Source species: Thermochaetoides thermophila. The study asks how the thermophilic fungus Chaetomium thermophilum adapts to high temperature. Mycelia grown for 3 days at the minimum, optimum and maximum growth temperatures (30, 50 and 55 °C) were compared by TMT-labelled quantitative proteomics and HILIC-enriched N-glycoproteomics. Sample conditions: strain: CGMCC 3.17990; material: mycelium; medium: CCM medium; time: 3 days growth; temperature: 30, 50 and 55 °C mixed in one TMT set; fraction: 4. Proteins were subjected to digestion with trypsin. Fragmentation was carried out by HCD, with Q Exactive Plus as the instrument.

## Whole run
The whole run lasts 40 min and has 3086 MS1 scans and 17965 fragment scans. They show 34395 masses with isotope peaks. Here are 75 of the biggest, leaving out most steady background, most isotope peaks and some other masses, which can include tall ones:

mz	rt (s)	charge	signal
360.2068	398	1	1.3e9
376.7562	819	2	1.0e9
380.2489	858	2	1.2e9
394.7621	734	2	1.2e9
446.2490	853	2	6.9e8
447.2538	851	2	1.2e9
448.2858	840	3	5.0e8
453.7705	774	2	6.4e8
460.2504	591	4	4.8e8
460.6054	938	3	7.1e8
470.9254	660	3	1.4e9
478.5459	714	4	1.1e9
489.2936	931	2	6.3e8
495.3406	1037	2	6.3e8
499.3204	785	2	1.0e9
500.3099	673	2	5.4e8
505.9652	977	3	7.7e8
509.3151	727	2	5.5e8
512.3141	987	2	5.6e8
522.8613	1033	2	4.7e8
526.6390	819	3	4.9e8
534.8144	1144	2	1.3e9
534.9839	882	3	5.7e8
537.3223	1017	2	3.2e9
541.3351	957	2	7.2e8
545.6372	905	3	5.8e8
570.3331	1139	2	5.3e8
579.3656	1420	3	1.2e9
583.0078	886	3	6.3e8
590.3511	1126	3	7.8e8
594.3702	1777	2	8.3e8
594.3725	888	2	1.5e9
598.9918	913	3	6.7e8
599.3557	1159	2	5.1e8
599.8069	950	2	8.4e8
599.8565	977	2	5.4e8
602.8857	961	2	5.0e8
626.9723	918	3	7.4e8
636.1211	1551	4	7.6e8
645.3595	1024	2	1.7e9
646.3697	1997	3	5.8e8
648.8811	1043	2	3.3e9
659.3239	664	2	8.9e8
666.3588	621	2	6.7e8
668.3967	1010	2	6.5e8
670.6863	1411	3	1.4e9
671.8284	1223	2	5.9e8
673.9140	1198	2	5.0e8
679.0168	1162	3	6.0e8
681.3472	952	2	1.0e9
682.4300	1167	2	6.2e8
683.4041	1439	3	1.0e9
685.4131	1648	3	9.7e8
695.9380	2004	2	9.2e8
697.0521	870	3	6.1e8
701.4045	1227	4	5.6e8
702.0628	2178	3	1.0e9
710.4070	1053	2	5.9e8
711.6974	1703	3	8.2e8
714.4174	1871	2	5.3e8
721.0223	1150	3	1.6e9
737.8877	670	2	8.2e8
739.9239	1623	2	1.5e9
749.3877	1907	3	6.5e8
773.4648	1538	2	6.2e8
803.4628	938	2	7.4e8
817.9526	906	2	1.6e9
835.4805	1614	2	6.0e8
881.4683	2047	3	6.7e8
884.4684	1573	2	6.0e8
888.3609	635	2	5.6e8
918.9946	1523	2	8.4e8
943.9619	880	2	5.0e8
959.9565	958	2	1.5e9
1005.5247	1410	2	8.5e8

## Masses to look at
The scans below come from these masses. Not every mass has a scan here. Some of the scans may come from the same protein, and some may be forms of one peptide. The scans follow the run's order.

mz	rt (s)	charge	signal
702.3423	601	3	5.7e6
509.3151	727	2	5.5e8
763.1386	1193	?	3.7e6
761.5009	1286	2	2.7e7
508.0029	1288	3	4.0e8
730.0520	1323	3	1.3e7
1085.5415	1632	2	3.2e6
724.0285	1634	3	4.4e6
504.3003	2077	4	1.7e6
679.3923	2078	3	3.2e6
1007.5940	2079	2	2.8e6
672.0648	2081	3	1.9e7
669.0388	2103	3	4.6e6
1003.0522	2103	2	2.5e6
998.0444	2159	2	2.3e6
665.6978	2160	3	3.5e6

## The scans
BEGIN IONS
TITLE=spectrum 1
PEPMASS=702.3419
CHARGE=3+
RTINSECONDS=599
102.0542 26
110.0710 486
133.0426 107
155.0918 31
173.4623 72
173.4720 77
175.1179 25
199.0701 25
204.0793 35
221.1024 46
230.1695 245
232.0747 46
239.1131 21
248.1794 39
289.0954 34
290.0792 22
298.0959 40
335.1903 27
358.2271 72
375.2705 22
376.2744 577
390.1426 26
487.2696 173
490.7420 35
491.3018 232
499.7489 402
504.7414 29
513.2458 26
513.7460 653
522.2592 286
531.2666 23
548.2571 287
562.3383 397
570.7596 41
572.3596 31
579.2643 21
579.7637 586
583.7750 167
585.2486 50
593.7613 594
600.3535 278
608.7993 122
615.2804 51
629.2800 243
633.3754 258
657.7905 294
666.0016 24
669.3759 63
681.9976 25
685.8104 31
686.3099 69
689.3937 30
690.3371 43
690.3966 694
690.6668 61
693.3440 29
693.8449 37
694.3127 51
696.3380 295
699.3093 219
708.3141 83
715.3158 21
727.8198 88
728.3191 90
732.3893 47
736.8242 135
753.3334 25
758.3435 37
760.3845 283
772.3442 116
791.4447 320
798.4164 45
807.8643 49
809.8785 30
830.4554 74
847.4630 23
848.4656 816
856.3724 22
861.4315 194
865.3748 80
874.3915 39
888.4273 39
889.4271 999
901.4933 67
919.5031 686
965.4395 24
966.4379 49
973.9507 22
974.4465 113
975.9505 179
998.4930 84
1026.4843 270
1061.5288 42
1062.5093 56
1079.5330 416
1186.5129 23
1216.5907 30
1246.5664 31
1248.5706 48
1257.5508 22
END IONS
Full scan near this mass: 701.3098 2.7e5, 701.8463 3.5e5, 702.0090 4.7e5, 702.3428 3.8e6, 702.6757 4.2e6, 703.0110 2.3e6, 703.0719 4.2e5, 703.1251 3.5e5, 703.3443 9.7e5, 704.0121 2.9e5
Identified fragments: 376.2744 -> y1, 491.3018 -> y2, 562.3383 -> y3, 633.3754 -> y4, 690.3966 -> y5, 791.4447 -> y6, 848.4656 -> y7, 919.5031 -> y8, 1079.5330 -> y9, 1216.5907 -> y10, 608.7993 -> y10 2+, 753.3334 -> y12 2+, 809.8785 -> y13 2+, 874.3915 -> y14 2+, 358.2271 -> b1, 487.2696 -> b2, 600.3535 -> b3, 760.3845 -> b4, 889.4271 -> b5, 1026.4843 -> b6, 513.7460 -> b6 2+, 1186.5129 -> b7, 593.7613 -> b7 2+, 1257.5508 -> b8, 629.2800 -> b8 2+, 657.7905 -> b9 2+, 708.3141 -> b10 2+, 736.8242 -> b11 2+, 772.3442 -> b12 2+, 807.8643 -> b13 2+, 865.3748 -> b14 2+, 830.4554 -> y7-H2O, 901.4933 -> y8-H2O, 1061.5288 -> y9-H2O, 1062.5093 -> y9-NH3, 531.2666 -> y9-H2O 2+, 504.7414 -> b6-H2O 2+, 585.2486 -> b7-NH3 2+, 699.3093 -> b10-H2O 2+, 727.8198 -> b11-H2O 2+, 856.3724 -> b14-H2O 2+, 572.3596 -> a3, 732.3893 -> a4, 861.4315 -> a5, 998.4930 -> a6, 696.3380 -> p-H2O 3+, 204.0793 -> internal-C[Carbamidomethyl]A-CO, 232.0747 -> internal-C[Carbamidomethyl]A, 289.0954 -> internal-C[Carbamidomethyl]AG, 290.0792 -> internal-C[Carbamidomethyl]E, 298.0959 -> internal-HC[Carbamidomethyl], 390.1426 -> internal-C[Carbamidomethyl]AGT, 102.0542 -> E immonium, 110.0710 -> H immonium, 133.0426 -> C(cam) immonium, 230.1695 -> tag ion, 728.3191 -> b11-H2O 2+ isotope
Peptide call: [TMT6plex]-QEIC[Carbamidomethyl]EHC[Carbamidomethyl]AGTGAADK[TMT6plex] (99%)
From: Uncharacterized protein (CTHT_0063730, G0SEH1, Chaetomium thermophilum)

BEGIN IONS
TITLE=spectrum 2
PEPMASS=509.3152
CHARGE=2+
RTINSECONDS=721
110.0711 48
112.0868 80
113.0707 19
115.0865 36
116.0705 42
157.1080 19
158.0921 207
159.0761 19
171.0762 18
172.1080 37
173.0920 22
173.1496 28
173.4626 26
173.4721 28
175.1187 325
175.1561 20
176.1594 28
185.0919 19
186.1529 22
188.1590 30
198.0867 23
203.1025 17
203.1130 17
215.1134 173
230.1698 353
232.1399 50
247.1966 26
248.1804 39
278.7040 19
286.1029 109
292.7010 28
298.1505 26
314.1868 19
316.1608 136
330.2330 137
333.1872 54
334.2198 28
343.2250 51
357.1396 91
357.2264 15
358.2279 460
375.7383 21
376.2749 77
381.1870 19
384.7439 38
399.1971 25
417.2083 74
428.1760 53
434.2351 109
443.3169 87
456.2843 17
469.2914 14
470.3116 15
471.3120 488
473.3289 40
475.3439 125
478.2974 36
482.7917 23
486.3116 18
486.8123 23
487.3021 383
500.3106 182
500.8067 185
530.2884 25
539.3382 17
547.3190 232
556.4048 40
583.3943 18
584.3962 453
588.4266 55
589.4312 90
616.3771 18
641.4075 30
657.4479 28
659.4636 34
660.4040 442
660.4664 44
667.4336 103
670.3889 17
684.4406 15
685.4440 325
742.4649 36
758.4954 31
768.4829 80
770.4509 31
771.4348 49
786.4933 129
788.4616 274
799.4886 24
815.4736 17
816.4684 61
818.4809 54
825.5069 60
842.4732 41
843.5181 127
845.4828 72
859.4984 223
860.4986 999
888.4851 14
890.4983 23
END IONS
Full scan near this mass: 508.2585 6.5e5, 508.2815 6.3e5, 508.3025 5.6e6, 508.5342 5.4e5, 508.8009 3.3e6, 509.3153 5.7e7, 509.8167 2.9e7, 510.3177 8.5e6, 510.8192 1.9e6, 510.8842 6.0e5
Identified fragments: 175.1187 -> y1, 232.1399 -> y2, 333.1872 -> y3, 434.2351 -> y4, 547.3190 -> y5, 660.4040 -> y6, 358.2279 -> b1, 471.3120 -> b2, 584.3962 -> b3, 685.4440 -> b4, 786.4933 -> b5, 843.5181 -> b6, 157.1080 -> y1-H2O, 158.0921 -> y1-NH3, 215.1134 -> y2-NH3, 316.1608 -> y3-NH3, 417.2083 -> y4-NH3, 530.2884 -> y5-NH3, 667.4336 -> b4-H2O, 768.4829 -> b5-H2O, 825.5069 -> b6-H2O, 330.2330 -> a1, 443.3169 -> a2, 556.4048 -> a3, 657.4479 -> a4, 758.4954 -> a5, 500.3106 -> p-H2O 2+, 500.8067 -> p-NH3 2+, 159.0761 -> internal-TG, 185.0919 -> internal-TT-H2O, 203.1025 -> internal-TT, 112.0868 -> R-NH3 immonium, 230.1698 -> tag ion
Peptide call: [TMT6plex]-QIITTGR (99%)
From: mitochondrial processing peptidase (CTHT_0055060, G0SBW8, Chaetomium thermophilum)

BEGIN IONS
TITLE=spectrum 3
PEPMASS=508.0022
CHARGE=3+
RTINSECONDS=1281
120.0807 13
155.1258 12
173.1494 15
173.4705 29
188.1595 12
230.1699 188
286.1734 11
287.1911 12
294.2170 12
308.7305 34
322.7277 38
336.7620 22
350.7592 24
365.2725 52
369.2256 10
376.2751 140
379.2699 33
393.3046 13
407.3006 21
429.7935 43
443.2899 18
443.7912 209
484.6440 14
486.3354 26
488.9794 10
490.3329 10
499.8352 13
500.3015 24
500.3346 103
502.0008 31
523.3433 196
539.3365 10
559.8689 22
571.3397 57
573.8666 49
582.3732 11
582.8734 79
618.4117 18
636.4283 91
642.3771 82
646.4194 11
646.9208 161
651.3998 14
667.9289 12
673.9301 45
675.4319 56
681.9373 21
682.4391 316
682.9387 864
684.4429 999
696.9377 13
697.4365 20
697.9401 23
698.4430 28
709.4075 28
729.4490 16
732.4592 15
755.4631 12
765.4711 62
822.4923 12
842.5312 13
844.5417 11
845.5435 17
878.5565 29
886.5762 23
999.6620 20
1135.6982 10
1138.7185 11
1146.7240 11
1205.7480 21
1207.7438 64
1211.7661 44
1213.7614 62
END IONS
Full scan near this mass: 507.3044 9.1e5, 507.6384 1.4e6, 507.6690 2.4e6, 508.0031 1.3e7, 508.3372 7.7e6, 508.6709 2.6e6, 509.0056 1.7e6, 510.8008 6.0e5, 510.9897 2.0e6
Identified fragments: 376.2751 -> y1, 523.3433 -> y2, 636.4283 -> y3, 765.4711 -> y4, 878.5565 -> y5, 618.4117 -> y6 2+, 287.1911 -> b1, 322.7277 -> b2 2+, 379.2699 -> b3 2+, 886.5762 -> b4, 443.7912 -> b4 2+, 999.6620 -> b5, 500.3346 -> b5 2+, 1146.7240 -> b6, 573.8666 -> b6 2+, 502.0008 -> p-H2O 3+, 120.0807 -> F immonium, 230.1699 -> tag ion
Peptide call: [TMT6plex]-GK[TMT6plex]IEIFK[TMT6plex] (99%)
From: Phosphatidylglycerol/phosphatidylinositol transfer protein (CTHT_0030370, G0S3R7, Chaetomium thermophilum)

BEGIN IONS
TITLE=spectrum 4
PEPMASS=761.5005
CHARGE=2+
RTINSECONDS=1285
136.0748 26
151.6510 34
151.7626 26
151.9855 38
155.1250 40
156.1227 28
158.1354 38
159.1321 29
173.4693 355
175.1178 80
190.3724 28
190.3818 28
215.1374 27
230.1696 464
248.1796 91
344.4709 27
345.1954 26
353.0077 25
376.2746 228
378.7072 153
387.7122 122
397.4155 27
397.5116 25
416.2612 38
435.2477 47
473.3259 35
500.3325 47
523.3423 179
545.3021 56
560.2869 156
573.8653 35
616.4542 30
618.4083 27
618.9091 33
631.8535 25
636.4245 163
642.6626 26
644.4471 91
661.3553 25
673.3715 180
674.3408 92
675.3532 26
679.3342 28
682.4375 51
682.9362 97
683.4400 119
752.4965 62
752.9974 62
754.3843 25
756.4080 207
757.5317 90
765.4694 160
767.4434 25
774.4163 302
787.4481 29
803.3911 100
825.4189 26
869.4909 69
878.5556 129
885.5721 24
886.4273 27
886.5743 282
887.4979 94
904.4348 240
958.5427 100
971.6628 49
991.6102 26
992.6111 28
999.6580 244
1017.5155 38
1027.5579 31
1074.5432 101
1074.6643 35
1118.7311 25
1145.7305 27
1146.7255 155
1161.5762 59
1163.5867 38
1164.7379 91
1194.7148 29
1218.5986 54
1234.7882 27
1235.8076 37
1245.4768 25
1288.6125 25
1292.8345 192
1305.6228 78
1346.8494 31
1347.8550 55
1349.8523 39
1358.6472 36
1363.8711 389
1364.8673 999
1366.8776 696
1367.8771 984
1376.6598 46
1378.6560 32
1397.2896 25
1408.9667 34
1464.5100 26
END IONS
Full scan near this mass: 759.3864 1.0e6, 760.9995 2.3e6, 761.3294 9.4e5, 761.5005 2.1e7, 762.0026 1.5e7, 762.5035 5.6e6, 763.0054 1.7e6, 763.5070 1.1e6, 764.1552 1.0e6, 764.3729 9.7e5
Same neutral mass as scan 3, at another charge and at about the same time. The peaks in common include that scan's b6, b6 2+, y1, y2, y3, y4, y5 and y6 2+.
Identified fragments: 376.2746 -> y1, 523.3423 -> y2, 636.4245 -> y3, 765.4694 -> y4, 878.5556 -> y5, 1235.8076 -> y6, 618.4083 -> y6 2+, 644.4471 -> b2, 757.5317 -> b3, 886.5743 -> b4, 999.6580 -> b5, 500.3325 -> b5 2+, 1146.7255 -> b6, 573.8653 -> b6 2+, 616.4542 -> a2, 971.6628 -> a5, 1118.7311 -> a6, 752.4965 -> p-H2O 2+, 230.1696 -> tag ion, 618.9091 -> y6 2+ isotope, 752.9974 -> p-H2O 2+ isotope
Peptide call: [TMT6plex]-GK[TMT6plex]IEIFK[TMT6plex] (99%)
From: Phosphatidylglycerol/phosphatidylinositol transfer protein (CTHT_0030370, G0S3R7, Chaetomium thermophilum)

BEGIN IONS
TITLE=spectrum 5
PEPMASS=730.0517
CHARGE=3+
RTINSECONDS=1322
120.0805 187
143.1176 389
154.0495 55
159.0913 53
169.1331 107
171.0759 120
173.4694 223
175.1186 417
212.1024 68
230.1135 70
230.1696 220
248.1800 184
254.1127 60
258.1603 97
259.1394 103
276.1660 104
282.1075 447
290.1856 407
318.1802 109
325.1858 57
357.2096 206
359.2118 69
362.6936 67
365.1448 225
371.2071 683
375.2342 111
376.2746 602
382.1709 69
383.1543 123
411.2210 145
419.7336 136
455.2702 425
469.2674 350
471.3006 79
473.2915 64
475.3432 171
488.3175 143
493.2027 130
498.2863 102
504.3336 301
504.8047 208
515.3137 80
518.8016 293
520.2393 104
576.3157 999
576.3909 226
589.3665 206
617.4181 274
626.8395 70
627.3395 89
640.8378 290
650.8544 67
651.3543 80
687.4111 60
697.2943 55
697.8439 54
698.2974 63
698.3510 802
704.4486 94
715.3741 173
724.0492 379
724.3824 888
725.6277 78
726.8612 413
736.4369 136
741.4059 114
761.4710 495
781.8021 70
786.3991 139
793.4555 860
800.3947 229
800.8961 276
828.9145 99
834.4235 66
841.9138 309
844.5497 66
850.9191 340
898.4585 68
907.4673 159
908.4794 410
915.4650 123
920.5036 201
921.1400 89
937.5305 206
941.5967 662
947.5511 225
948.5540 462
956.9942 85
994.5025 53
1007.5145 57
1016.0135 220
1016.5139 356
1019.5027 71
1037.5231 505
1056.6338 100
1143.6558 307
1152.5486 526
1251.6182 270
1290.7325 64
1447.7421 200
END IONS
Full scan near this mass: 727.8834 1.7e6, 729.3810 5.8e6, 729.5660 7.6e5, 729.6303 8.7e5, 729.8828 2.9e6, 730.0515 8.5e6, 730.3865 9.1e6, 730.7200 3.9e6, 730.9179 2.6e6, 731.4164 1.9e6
Identified fragments: 175.1186 -> y1, 276.1660 -> y2, 375.2342 -> y3, 488.3175 -> y4, 589.3665 -> y5, 736.4369 -> y6, 793.4555 -> y7, 908.4794 -> y8, 1037.5231 -> y9, 1152.5486 -> y10, 1251.6182 -> y11, 1447.7421 -> y13, 915.4650 -> y16 2+, 359.2118 -> b1, 515.3137 -> b2, 258.1603 -> b2 2+, 741.4059 -> b4, 371.2071 -> b4 2+, 419.7336 -> b5 2+, 937.5305 -> b6, 469.2674 -> b6 2+, 518.8016 -> b7 2+, 576.3157 -> b8 2+, 640.8378 -> b9 2+, 698.3510 -> b10 2+, 726.8612 -> b11 2+, 800.3947 -> b12 2+, 850.9191 -> b13 2+, 907.4673 -> b14 2+, 956.9942 -> b15 2+, 1007.5145 -> b16 2+, 259.1394 -> y2-NH3, 715.3741 -> y13-H2O 2+, 828.9145 -> y15-NH3 2+, 498.2863 -> b2-NH3, 362.6936 -> b4-NH3 2+, 411.2210 -> b5-NH3 2+, 920.5036 -> b6-NH3, 841.9138 -> b13-H2O 2+, 898.4585 -> b14-H2O 2+, 724.0492 -> p-H2O 3+, 120.0805 -> F immonium, 230.1696 -> tag ion, 724.3824 -> p-H2O 3+ isotope, 800.8961 -> b12 2+ isotope
Peptide call: [TMT6plex]-ERPEPVVDEDGFTLVTR (99%)
From: Putative 20S pre-rRNA protein (CTHT_0041360, G0SA85, Chaetomium thermophilum)

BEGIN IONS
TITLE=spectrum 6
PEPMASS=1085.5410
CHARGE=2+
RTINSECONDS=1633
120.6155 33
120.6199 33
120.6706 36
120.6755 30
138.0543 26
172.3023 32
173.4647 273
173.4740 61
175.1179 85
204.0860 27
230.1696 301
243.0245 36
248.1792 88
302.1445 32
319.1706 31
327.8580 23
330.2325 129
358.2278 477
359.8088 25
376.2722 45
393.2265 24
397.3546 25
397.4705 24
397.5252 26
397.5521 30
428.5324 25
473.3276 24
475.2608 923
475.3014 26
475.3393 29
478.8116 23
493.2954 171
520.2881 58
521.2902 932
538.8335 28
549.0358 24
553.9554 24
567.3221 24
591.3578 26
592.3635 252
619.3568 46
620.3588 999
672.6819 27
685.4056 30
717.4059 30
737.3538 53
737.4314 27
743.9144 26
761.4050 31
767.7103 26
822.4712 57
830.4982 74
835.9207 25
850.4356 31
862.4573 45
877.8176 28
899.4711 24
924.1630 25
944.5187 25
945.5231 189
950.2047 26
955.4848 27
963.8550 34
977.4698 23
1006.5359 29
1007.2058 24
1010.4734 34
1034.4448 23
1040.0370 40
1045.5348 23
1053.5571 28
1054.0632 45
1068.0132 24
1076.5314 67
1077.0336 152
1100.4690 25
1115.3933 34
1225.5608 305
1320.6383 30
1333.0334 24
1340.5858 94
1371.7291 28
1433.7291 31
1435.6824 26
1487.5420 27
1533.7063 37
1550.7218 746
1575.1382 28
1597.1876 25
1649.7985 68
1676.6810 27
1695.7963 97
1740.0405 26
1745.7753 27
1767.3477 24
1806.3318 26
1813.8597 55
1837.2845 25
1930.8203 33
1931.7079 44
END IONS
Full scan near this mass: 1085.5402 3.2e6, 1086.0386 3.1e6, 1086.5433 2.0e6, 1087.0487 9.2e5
Identified fragments: 175.1179 -> y1, 319.1706 -> y3, 475.2608 -> y5, 737.3538 -> y7, 850.4356 -> y8, 1010.4734 -> y9, 1225.5608 -> y11, 1340.5858 -> y12, 1550.7218 -> y14, 1649.7985 -> y15, 358.2278 -> b1, 521.2902 -> b2, 620.3588 -> b3, 717.4059 -> b4, 830.4982 -> b5, 945.5231 -> b6, 1320.6383 -> b9, 1433.7291 -> b10, 1695.7963 -> b12, 302.1445 -> y3-NH3, 1533.7063 -> y14-NH3, 330.2325 -> a1, 493.2954 -> a2, 592.3635 -> a3, 1076.5314 -> p-H2O 2+, 1077.0336 -> p-NH3 2+, 230.1696 -> tag ion
Peptide call: [TMT6plex]-QYVPIDNTC[Carbamidomethyl]IFDGVGSR (99%)
From: NEDD8-activating enzyme E1 regulatory subunit (CTHT_0033830, G0S5W2, Chaetomium thermophilum)

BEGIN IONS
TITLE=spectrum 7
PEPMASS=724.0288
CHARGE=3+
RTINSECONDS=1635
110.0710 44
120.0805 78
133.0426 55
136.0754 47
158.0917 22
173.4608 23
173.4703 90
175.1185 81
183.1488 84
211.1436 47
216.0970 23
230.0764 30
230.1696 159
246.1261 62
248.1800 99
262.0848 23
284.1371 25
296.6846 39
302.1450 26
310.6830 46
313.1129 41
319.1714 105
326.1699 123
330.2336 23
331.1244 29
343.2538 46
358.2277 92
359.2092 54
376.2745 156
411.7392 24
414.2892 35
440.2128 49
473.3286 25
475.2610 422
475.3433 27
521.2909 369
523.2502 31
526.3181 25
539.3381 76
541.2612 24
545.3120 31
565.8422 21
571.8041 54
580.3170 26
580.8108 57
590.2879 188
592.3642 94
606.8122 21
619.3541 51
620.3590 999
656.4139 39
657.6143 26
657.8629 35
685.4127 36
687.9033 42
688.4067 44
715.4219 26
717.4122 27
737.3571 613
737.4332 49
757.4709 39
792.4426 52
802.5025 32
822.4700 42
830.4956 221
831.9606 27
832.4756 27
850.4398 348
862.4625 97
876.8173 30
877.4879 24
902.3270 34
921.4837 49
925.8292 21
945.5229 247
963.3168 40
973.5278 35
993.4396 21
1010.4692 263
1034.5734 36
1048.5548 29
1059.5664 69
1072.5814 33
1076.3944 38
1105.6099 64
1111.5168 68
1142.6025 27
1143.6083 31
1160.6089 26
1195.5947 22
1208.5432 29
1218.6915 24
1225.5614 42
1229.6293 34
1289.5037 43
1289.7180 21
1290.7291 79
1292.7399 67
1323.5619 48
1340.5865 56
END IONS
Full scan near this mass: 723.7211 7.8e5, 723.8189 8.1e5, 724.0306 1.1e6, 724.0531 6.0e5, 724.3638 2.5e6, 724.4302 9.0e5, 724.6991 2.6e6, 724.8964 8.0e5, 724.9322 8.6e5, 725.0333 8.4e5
Same neutral mass as scan 6, in a different charge state and at about the same time. Recurring here: scan 6's y1, y3, y5, y7, y8, y9, y11 and y12.
Identified fragments: 175.1185 -> y1, 319.1714 -> y3, 475.2610 -> y5, 590.2879 -> y6, 737.3571 -> y7, 850.4398 -> y8, 1010.4692 -> y9, 1111.5168 -> y10, 1225.5614 -> y11, 1340.5865 -> y12, 358.2277 -> b1, 521.2909 -> b2, 620.3590 -> b3, 717.4122 -> b4, 830.4956 -> b5, 945.5229 -> b6, 1059.5664 -> b7, 1160.6089 -> b8, 158.0917 -> y1-NH3, 302.1450 -> y3-NH3, 993.4396 -> y9-NH3, 1208.5432 -> y11-NH3, 1323.5619 -> y12-NH3, 1142.6025 -> b8-H2O, 330.2336 -> a1, 592.3642 -> a3, 802.5025 -> a5, 183.1488 -> internal-PI-CO, 211.1436 -> internal-PI, 216.0970 -> internal-NT, 230.0764 -> internal-DN, 262.0848 -> internal-TC[Carbamidomethyl], 313.1129 -> internal-DNT-H2O, 326.1699 -> internal-PID, 331.1244 -> internal-DNT, 440.2128 -> internal-PIDN, 541.2612 -> internal-PIDNT, 120.0805 -> F immonium, 133.0426 -> C(cam) immonium, 136.0754 -> Y immonium, 230.1696 -> tag ion, 1143.6083 -> b8-H2O isotope
Peptide call: [TMT6plex]-QYVPIDNTC[Carbamidomethyl]IFDGVGSR (99%)
From: NEDD8-activating enzyme E1 regulatory subunit (CTHT_0033830, G0S5W2, Chaetomium thermophilum)

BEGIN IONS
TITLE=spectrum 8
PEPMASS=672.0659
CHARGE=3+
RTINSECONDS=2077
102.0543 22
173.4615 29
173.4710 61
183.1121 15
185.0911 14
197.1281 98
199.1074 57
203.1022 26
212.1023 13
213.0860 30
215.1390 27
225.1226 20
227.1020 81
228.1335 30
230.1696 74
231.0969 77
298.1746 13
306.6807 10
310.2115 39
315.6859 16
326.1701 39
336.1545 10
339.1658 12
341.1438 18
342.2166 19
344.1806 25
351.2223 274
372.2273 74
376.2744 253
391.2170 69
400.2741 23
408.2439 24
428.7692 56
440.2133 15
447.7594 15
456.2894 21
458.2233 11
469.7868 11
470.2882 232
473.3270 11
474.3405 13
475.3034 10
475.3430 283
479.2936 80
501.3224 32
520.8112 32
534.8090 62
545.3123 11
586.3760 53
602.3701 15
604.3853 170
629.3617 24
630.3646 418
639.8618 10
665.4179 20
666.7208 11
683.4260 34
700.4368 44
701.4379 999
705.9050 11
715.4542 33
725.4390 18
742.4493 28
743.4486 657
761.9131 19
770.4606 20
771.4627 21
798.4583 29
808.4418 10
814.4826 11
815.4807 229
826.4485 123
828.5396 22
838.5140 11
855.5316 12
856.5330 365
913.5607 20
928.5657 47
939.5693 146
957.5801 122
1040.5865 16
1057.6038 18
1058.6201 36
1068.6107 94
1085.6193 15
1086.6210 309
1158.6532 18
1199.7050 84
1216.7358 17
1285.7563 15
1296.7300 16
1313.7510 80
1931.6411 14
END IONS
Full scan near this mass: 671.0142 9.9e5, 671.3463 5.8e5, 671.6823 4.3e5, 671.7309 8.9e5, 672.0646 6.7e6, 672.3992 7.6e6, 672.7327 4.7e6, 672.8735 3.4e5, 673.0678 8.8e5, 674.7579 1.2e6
Identified fragments: 376.2744 -> y1, 475.3430 -> y2, 604.3853 -> y3, 701.4379 -> y4, 351.2223 -> y4 2+, 815.4807 -> y5, 408.2439 -> y5 2+, 928.5657 -> y6, 1057.6038 -> y7, 1158.6532 -> y8, 400.2741 -> b2, 501.3224 -> b3, 630.3646 -> b4, 743.4486 -> b5, 856.5330 -> b6, 957.5801 -> b7, 1086.6210 -> b8, 1199.7050 -> b9, 1313.7510 -> b10, 586.3760 -> y3-H2O, 683.4260 -> y4-H2O, 342.2166 -> y4-H2O 2+, 798.4583 -> y5-NH3, 1040.5865 -> y7-NH3, 725.4390 -> b5-H2O, 838.5140 -> b6-H2O, 939.5693 -> b7-H2O, 1068.6107 -> b8-H2O, 1296.7300 -> b10-NH3, 473.3270 -> a3, 602.3701 -> a4, 715.4542 -> a5, 828.5396 -> a6, 1058.6201 -> a8, 1285.7563 -> a10, 197.1281 -> internal-LT-H2O, 199.1074 -> internal-PE-CO, 203.1022 -> internal-TE-CO, 212.1023 -> internal-NP, 213.0860 -> internal-TE-H2O, 215.1390 -> internal-LT, 227.1020 -> internal-PE, 228.1335 -> internal-LN, 231.0969 -> internal-TE, 326.1701 -> internal-PEV, 341.1438 -> internal-NPE, 344.1806 -> internal-LTE, 440.2133 -> internal-NPEV, 458.2233 -> internal-TELN, 102.0543 -> E immonium, 230.1696 -> tag ion
Peptide call: [TMT6plex]-GLTELLTELNPEVK[TMT6plex] (99%)
From: NEDD8-activating enzyme E1 regulatory subunit (CTHT_0033830, G0S5W2, Chaetomium thermophilum)

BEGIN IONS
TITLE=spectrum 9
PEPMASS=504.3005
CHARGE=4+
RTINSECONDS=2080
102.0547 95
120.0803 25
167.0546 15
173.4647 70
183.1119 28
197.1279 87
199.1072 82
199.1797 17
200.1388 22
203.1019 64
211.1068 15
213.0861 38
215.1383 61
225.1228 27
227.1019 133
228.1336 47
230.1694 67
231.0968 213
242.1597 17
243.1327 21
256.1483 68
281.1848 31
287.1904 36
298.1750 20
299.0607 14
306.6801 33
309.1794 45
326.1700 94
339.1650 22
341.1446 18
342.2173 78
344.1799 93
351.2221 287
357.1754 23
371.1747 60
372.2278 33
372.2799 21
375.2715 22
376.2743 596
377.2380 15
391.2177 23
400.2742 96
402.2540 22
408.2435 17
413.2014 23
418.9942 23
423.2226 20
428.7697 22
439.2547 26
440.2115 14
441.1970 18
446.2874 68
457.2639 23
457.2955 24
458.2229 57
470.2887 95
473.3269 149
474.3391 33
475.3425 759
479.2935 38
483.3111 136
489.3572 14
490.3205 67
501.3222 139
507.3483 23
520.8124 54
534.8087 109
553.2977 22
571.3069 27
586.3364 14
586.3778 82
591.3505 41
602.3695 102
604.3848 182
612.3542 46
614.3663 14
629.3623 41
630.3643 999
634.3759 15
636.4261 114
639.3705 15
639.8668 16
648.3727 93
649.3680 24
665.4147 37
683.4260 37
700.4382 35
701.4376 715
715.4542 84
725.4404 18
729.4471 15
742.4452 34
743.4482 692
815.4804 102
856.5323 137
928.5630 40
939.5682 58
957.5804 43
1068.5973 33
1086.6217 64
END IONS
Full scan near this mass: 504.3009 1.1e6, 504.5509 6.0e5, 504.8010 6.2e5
Same neutral mass as scan 8, in a different charge state and at about the same time. Shared peaks include scan 8's y1, y2, y3, y4, y4 2+, y5, y5 2+ and y6.
Identified fragments: 376.2743 -> y1, 475.3425 -> y2, 604.3848 -> y3, 701.4376 -> y4, 351.2221 -> y4 2+, 815.4804 -> y5, 408.2435 -> y5 2+, 928.5630 -> y6, 287.1904 -> b1, 400.2742 -> b2, 501.3222 -> b3, 630.3643 -> b4, 743.4482 -> b5, 856.5323 -> b6, 957.5804 -> b7, 1086.6217 -> b8, 586.3778 -> y3-H2O, 683.4260 -> y4-H2O, 342.2173 -> y4-H2O 2+, 483.3111 -> b3-H2O, 612.3542 -> b4-H2O, 725.4404 -> b5-H2O, 939.5682 -> b7-H2O, 372.2799 -> a2, 473.3269 -> a3, 602.3695 -> a4, 715.4542 -> a5, 197.1279 -> internal-LT-H2O, 199.1072 -> internal-PE-CO, 200.1388 -> internal-LN-CO, 203.1019 -> internal-TE-CO, 213.0861 -> internal-TE-H2O, 215.1383 -> internal-LT, 225.1228 -> internal-EL-H2O, 227.1019 -> internal-PE, 228.1336 -> internal-LN, 231.0968 -> internal-TE, 243.1327 -> internal-EL, 326.1700 -> internal-PEV, 339.1650 -> internal-ELN-H2O, 341.1446 -> internal-NPE, 344.1799 -> internal-LTE, 357.1754 -> internal-ELN, 440.2115 -> internal-NPEV, 457.2639 -> internal-LTEL, 458.2229 -> internal-TELN, 102.0547 -> E immonium, 230.1694 -> tag ion
Peptide call: [TMT6plex]-GLTELLTELNPEVK[TMT6plex] (99%)
From: NEDD8-activating enzyme E1 regulatory subunit (CTHT_0033830, G0S5W2, Chaetomium thermophilum)

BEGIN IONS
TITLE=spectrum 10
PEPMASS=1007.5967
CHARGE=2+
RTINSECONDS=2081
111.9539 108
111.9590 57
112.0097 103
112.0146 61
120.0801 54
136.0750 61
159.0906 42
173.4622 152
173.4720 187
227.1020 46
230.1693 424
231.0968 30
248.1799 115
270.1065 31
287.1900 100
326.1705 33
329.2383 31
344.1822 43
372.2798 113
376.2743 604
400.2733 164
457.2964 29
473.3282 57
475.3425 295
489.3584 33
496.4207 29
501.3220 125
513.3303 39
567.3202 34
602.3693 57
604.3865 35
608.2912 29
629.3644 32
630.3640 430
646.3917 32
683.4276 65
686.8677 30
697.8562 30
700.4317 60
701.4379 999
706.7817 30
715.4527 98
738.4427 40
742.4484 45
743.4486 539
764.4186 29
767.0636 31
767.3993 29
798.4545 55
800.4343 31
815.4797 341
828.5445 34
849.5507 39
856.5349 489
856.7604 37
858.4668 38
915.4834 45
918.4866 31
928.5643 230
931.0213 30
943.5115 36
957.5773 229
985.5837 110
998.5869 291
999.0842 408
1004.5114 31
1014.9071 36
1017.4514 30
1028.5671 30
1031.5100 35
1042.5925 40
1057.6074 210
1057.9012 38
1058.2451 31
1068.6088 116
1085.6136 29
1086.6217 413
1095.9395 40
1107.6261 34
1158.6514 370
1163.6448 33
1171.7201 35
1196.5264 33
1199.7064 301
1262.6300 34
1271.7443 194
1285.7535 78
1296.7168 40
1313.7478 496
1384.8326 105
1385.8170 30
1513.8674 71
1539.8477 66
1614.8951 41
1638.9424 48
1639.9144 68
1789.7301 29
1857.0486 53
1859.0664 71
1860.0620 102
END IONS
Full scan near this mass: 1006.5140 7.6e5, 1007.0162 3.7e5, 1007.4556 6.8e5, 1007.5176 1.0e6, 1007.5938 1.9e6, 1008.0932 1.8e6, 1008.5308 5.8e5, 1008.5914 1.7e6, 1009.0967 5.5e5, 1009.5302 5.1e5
Same neutral mass as scan 8, in a different charge state and at about the same time. The peaks in common include that scan's y1, y2, y3, y4, y5, y6, y7 and y8.
Identified fragments: 376.2743 -> y1, 475.3425 -> y2, 604.3865 -> y3, 701.4379 -> y4, 815.4797 -> y5, 928.5643 -> y6, 1057.6074 -> y7, 1158.6514 -> y8, 1271.7443 -> y9, 1384.8326 -> y10, 1513.8674 -> y11, 1614.8951 -> y12, 287.1900 -> b1, 400.2733 -> b2, 501.3220 -> b3, 630.3640 -> b4, 743.4486 -> b5, 856.5349 -> b6, 957.5773 -> b7, 1086.6217 -> b8, 1199.7064 -> b9, 1313.7478 -> b10, 1539.8477 -> b12, 683.4276 -> y4-H2O, 798.4545 -> y5-NH3, 1068.6088 -> b8-H2O, 1296.7168 -> b10-NH3, 372.2798 -> a2, 473.3282 -> a3, 602.3693 -> a4, 715.4527 -> a5, 1285.7535 -> a10, 998.5869 -> p-H2O 2+, 999.0842 -> p-NH3 2+, 227.1020 -> internal-PE, 231.0968 -> internal-TE, 326.1705 -> internal-PEV, 344.1822 -> internal-LTE, 230.1693 -> tag ion
Peptide call: [TMT6plex]-GLTELLTELNPEVK[TMT6plex] (99%)
From: NEDD8-activating enzyme E1 regulatory subunit (CTHT_0033830, G0S5W2, Chaetomium thermophilum)

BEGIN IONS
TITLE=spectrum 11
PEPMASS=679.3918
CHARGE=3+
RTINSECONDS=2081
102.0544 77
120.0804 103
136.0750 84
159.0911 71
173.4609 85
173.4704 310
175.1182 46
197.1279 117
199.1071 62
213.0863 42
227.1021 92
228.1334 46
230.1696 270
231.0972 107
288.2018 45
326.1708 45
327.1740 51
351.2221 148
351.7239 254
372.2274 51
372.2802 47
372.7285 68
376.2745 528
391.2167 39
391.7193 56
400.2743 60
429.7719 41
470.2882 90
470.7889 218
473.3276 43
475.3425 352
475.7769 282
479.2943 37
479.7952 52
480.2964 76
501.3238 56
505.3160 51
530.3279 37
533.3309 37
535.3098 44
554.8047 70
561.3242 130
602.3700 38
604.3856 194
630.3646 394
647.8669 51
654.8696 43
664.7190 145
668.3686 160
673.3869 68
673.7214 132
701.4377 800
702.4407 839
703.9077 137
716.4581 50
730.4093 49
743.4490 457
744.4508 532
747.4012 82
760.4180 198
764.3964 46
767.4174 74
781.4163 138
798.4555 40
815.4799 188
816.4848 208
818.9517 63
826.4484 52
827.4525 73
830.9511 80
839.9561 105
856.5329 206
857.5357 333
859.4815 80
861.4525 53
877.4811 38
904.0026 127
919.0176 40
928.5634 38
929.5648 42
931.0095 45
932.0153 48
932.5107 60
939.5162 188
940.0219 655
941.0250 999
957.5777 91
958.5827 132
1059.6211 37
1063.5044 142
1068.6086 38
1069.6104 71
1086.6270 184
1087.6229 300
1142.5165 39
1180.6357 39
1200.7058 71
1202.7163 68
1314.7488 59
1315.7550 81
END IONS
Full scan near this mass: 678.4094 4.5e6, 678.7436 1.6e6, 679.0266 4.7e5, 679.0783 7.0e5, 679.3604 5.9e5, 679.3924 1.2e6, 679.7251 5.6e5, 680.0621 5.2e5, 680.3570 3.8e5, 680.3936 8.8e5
Compared with scan 10, this peptide measures about 21.97 Da heavier. Shared peaks include scan 10's b6, b7, y1, y2, y3, y4, y5 and y6. Shifted by that mass: that scan's y8 to 1180.6357.
Identified fragments: 376.2745 -> y1, 475.3425 -> y2, 604.3856 -> y3, 701.4377 -> y4, 351.2221 -> y4 2+, 815.4799 -> y5, 928.5634 -> y6, 1180.6357 -> y8, 703.9077 -> y10 2+, 818.9517 -> y12 2+, 400.2743 -> b2, 501.3238 -> b3, 630.3646 -> b4, 743.4490 -> b5, 856.5329 -> b6, 957.5777 -> b7, 798.4555 -> y5-NH3, 372.2802 -> a2, 473.3276 -> a3, 602.3700 -> a4, 673.3869 -> p-H2O 3+, 673.7214 -> p-NH3 3+, 326.1708 -> internal-PEV, 102.0544 -> E immonium, 230.1696 -> tag ion, 929.5648 -> y6 isotope
Peptide call: [TMT6plex]-GLTELLTELNPEVK[TMT6plex] + a sodium ion in place of a proton (+21.982 Da) (site open) (90%)
From: NEDD8-activating enzyme E1 regulatory subunit (CTHT_0033830, G0S5W2, Chaetomium thermophilum)

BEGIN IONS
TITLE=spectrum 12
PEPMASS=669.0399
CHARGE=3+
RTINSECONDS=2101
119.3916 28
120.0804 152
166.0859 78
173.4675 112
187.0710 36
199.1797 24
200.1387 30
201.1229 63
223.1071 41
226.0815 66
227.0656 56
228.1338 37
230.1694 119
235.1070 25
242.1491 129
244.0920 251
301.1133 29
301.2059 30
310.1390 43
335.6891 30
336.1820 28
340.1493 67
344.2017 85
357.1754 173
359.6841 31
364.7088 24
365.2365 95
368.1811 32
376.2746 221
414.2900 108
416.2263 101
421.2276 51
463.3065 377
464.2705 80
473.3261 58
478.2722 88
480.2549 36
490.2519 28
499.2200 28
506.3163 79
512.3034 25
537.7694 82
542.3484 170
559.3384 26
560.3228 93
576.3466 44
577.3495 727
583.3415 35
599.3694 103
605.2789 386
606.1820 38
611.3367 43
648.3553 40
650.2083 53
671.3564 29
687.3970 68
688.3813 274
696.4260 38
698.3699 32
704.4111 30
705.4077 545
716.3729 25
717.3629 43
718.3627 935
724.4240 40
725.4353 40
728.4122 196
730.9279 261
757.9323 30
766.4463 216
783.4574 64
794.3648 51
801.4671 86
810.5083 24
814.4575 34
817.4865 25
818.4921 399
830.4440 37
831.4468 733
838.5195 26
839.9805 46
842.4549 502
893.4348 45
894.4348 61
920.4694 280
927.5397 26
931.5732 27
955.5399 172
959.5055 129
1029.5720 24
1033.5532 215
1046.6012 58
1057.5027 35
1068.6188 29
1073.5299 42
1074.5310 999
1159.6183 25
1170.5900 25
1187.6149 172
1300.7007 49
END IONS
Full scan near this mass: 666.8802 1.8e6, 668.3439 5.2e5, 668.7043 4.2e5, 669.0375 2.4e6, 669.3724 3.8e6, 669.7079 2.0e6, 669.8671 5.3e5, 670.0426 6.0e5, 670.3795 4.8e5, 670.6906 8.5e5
Identified fragments: -
Peptide call: no confident match

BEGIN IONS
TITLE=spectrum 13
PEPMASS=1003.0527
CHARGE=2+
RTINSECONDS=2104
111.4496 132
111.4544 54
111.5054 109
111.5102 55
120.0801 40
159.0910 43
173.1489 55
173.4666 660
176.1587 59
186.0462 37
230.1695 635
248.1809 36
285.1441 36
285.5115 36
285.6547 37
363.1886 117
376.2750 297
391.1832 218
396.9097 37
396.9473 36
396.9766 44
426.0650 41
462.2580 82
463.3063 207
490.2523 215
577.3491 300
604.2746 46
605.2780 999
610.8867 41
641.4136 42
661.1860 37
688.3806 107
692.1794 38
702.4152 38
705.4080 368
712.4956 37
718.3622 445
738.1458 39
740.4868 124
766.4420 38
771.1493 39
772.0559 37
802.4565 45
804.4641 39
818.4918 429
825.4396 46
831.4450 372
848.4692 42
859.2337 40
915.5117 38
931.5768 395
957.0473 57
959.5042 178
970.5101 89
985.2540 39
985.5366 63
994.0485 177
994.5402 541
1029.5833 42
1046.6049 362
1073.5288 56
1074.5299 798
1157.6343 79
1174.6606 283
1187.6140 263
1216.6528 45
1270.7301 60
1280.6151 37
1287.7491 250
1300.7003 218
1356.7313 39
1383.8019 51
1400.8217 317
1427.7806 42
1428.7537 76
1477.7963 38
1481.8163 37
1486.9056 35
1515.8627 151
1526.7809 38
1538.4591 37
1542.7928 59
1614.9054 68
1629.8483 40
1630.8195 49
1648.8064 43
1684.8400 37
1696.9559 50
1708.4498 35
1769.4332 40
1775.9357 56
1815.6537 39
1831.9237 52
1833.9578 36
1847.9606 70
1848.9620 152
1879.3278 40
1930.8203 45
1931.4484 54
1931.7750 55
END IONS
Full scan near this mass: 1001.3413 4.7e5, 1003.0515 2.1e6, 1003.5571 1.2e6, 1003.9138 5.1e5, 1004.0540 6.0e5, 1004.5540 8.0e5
Identified fragments: -
Peptide call: unassigned

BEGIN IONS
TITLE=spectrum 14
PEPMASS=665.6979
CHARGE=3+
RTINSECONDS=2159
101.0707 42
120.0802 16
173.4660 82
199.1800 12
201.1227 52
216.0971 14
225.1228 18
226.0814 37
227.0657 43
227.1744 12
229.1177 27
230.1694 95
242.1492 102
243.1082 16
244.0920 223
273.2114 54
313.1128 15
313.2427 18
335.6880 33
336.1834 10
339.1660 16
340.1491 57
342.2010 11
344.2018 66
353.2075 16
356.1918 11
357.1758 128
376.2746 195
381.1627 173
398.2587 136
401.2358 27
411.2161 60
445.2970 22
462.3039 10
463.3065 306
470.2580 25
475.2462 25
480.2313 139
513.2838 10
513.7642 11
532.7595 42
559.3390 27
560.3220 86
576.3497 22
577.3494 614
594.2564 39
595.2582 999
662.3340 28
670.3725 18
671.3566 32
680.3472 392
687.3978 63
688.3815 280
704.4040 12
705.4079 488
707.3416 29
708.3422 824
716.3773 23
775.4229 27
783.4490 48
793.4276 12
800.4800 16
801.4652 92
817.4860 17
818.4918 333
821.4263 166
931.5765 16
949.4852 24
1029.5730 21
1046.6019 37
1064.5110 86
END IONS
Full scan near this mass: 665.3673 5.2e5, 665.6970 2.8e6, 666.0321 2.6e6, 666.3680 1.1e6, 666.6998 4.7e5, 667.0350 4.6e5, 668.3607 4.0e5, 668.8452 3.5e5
Identified fragments: 376.2746 -> y1, 463.3065 -> y2, 577.3494 -> y3, 705.4079 -> y4, 353.2075 -> y4 2+, 818.4918 -> y5, 931.5765 -> y6, 1046.6019 -> y7, 381.1627 -> b1, 480.2313 -> b2, 595.2582 -> b3, 708.3422 -> b4, 821.4263 -> b5, 949.4852 -> b6, 1064.5110 -> b7, 445.2970 -> y2-H2O, 559.3390 -> y3-H2O, 560.3220 -> y3-NH3, 687.3978 -> y4-H2O, 688.3815 -> y4-NH3, 344.2018 -> y4-H2O 2+, 800.4800 -> y5-H2O, 801.4652 -> y5-NH3, 401.2358 -> y5-NH3 2+, 1029.5730 -> y7-NH3, 680.3472 -> a4, 793.4276 -> a5, 199.1800 -> internal-IL-CO, 201.1227 -> internal-DI-CO, 216.0971 -> internal-QD-CO, 227.1744 -> internal-IL, 229.1177 -> internal-DI, 242.1492 -> internal-LQ, 243.1082 -> internal-QN, 244.0920 -> internal-QD, 342.2010 -> internal-DIL, 356.1918 -> internal-LQN, 357.1758 -> internal-LQD, 470.2580 -> internal-DILQ, 101.0707 -> Q immonium, 230.1694 -> tag ion
Peptide call: [TMT6plex]-C[Trioxidation]VDILQDILQNSK[TMT6plex] (90%)
From: mitochondrial processing peptidase (CTHT_0055060, G0SBW8, Chaetomium thermophilum)

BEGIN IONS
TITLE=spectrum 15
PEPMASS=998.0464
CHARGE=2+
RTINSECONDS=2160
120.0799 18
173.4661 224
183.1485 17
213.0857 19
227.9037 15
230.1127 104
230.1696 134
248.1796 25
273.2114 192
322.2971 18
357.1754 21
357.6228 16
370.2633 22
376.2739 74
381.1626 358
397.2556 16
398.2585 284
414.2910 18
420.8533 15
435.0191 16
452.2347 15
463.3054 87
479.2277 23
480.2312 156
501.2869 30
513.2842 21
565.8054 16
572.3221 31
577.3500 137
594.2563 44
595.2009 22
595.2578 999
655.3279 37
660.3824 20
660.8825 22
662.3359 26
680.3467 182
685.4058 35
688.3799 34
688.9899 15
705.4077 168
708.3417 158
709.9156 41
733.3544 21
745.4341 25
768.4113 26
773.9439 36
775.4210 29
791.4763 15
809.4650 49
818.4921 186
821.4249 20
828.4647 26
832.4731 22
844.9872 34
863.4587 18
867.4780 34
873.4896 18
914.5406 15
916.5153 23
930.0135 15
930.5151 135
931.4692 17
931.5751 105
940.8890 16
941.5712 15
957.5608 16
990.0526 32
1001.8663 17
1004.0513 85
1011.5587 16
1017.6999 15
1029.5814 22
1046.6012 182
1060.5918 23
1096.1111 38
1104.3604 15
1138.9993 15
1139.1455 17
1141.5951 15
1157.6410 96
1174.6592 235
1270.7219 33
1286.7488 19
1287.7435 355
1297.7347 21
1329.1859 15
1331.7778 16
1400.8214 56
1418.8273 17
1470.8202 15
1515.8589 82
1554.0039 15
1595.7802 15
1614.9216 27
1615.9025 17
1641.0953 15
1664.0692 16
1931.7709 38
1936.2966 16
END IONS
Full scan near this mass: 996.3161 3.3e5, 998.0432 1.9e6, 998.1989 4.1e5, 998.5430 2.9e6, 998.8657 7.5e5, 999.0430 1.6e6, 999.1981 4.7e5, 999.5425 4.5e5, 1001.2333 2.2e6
Same neutral mass as scan 14, in a different charge state and at about the same time. The peaks in common include scan 14's b5, y1, y2, y3, y4, y5, y6 and y7.
Identified fragments: 376.2739 -> y1, 463.3054 -> y2, 577.3500 -> y3, 705.4077 -> y4, 818.4921 -> y5, 931.5751 -> y6, 1046.6012 -> y7, 1174.6592 -> y8, 1287.7435 -> y9, 1400.8214 -> y10, 1515.8589 -> y11, 1614.9216 -> y12, 381.1626 -> b1, 480.2312 -> b2, 595.2578 -> b3, 708.3417 -> b4, 821.4249 -> b5, 688.3799 -> y4-NH3, 914.5406 -> y6-NH3, 1029.5814 -> y7-NH3, 1157.6410 -> y8-NH3, 1270.7219 -> y9-NH3, 931.4692 -> b6-H2O, 452.2347 -> a2, 680.3467 -> a4, 357.1754 -> internal-LQD, 230.1696 -> tag ion
Peptide call: [TMT6plex]-C[Trioxidation]VDILQDILQNSK[TMT6plex] (90%)
From: mitochondrial processing peptidase (CTHT_0055060, G0SBW8, Chaetomium thermophilum)

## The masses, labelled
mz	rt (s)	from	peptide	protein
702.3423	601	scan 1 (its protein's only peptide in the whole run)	[TMT6plex]-QEIC[Carbamidomethyl]EHC[Carbamidomethyl]AGTGAADK[TMT6plex]	Uncharacterized protein (G0SEH1) (rests on one peptide)
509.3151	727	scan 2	[TMT6plex]-QIITTGR	mitochondrial processing peptidase (G0SBW8)
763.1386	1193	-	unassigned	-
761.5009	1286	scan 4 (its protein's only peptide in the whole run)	[TMT6plex]-GK[TMT6plex]IEIFK[TMT6plex]	Phosphatidylglycerol/phosphatidylinositol transfer protein (G0S3R7) (rests on one peptide)
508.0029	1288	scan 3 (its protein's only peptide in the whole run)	[TMT6plex]-GK[TMT6plex]IEIFK[TMT6plex]	Phosphatidylglycerol/phosphatidylinositol transfer protein (G0S3R7) (rests on one peptide)
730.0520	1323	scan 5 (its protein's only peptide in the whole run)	[TMT6plex]-ERPEPVVDEDGFTLVTR	Putative 20S pre-rRNA protein (G0SA85) (rests on one peptide)
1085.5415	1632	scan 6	[TMT6plex]-QYVPIDNTC[Carbamidomethyl]IFDGVGSR	NEDD8-activating enzyme E1 regulatory subunit (G0S5W2)
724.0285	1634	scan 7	[TMT6plex]-QYVPIDNTC[Carbamidomethyl]IFDGVGSR	NEDD8-activating enzyme E1 regulatory subunit (G0S5W2)
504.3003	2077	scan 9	[TMT6plex]-GLTELLTELNPEVK[TMT6plex]	NEDD8-activating enzyme E1 regulatory subunit (G0S5W2)
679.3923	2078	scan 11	[TMT6plex]-GLTELLTELNPEVK[TMT6plex] plus a sodium ion in place of a proton (+21.982 Da), site not determined	NEDD8-activating enzyme E1 regulatory subunit (G0S5W2)
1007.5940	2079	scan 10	[TMT6plex]-GLTELLTELNPEVK[TMT6plex]	NEDD8-activating enzyme E1 regulatory subunit (G0S5W2)
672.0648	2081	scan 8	[TMT6plex]-GLTELLTELNPEVK[TMT6plex]	NEDD8-activating enzyme E1 regulatory subunit (G0S5W2)
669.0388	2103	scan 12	unassigned	-
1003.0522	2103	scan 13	unassigned	-
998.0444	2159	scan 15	[TMT6plex]-C[Trioxidation]VDILQDILQNSK[TMT6plex]	mitochondrial processing peptidase (G0SBW8)
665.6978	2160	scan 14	[TMT6plex]-C[Trioxidation]VDILQDILQNSK[TMT6plex]	mitochondrial processing peptidase (G0SBW8)

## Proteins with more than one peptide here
- Scans 2, 14 and 15: 2 peptides of mitochondrial processing peptidase (CTHT_0055060, G0SBW8, Chaetomium thermophilum). These scans cover residues 174-186 and 450-456 of its 513 residues.
- Scans 6, 7, 8, 9, 10 and 11: 2 peptides of NEDD8-activating enzyme E1 regulatory subunit (CTHT_0033830, G0S5W2, Chaetomium thermophilum). These scans cover residues 100-113 and 515-531 of its 537 residues.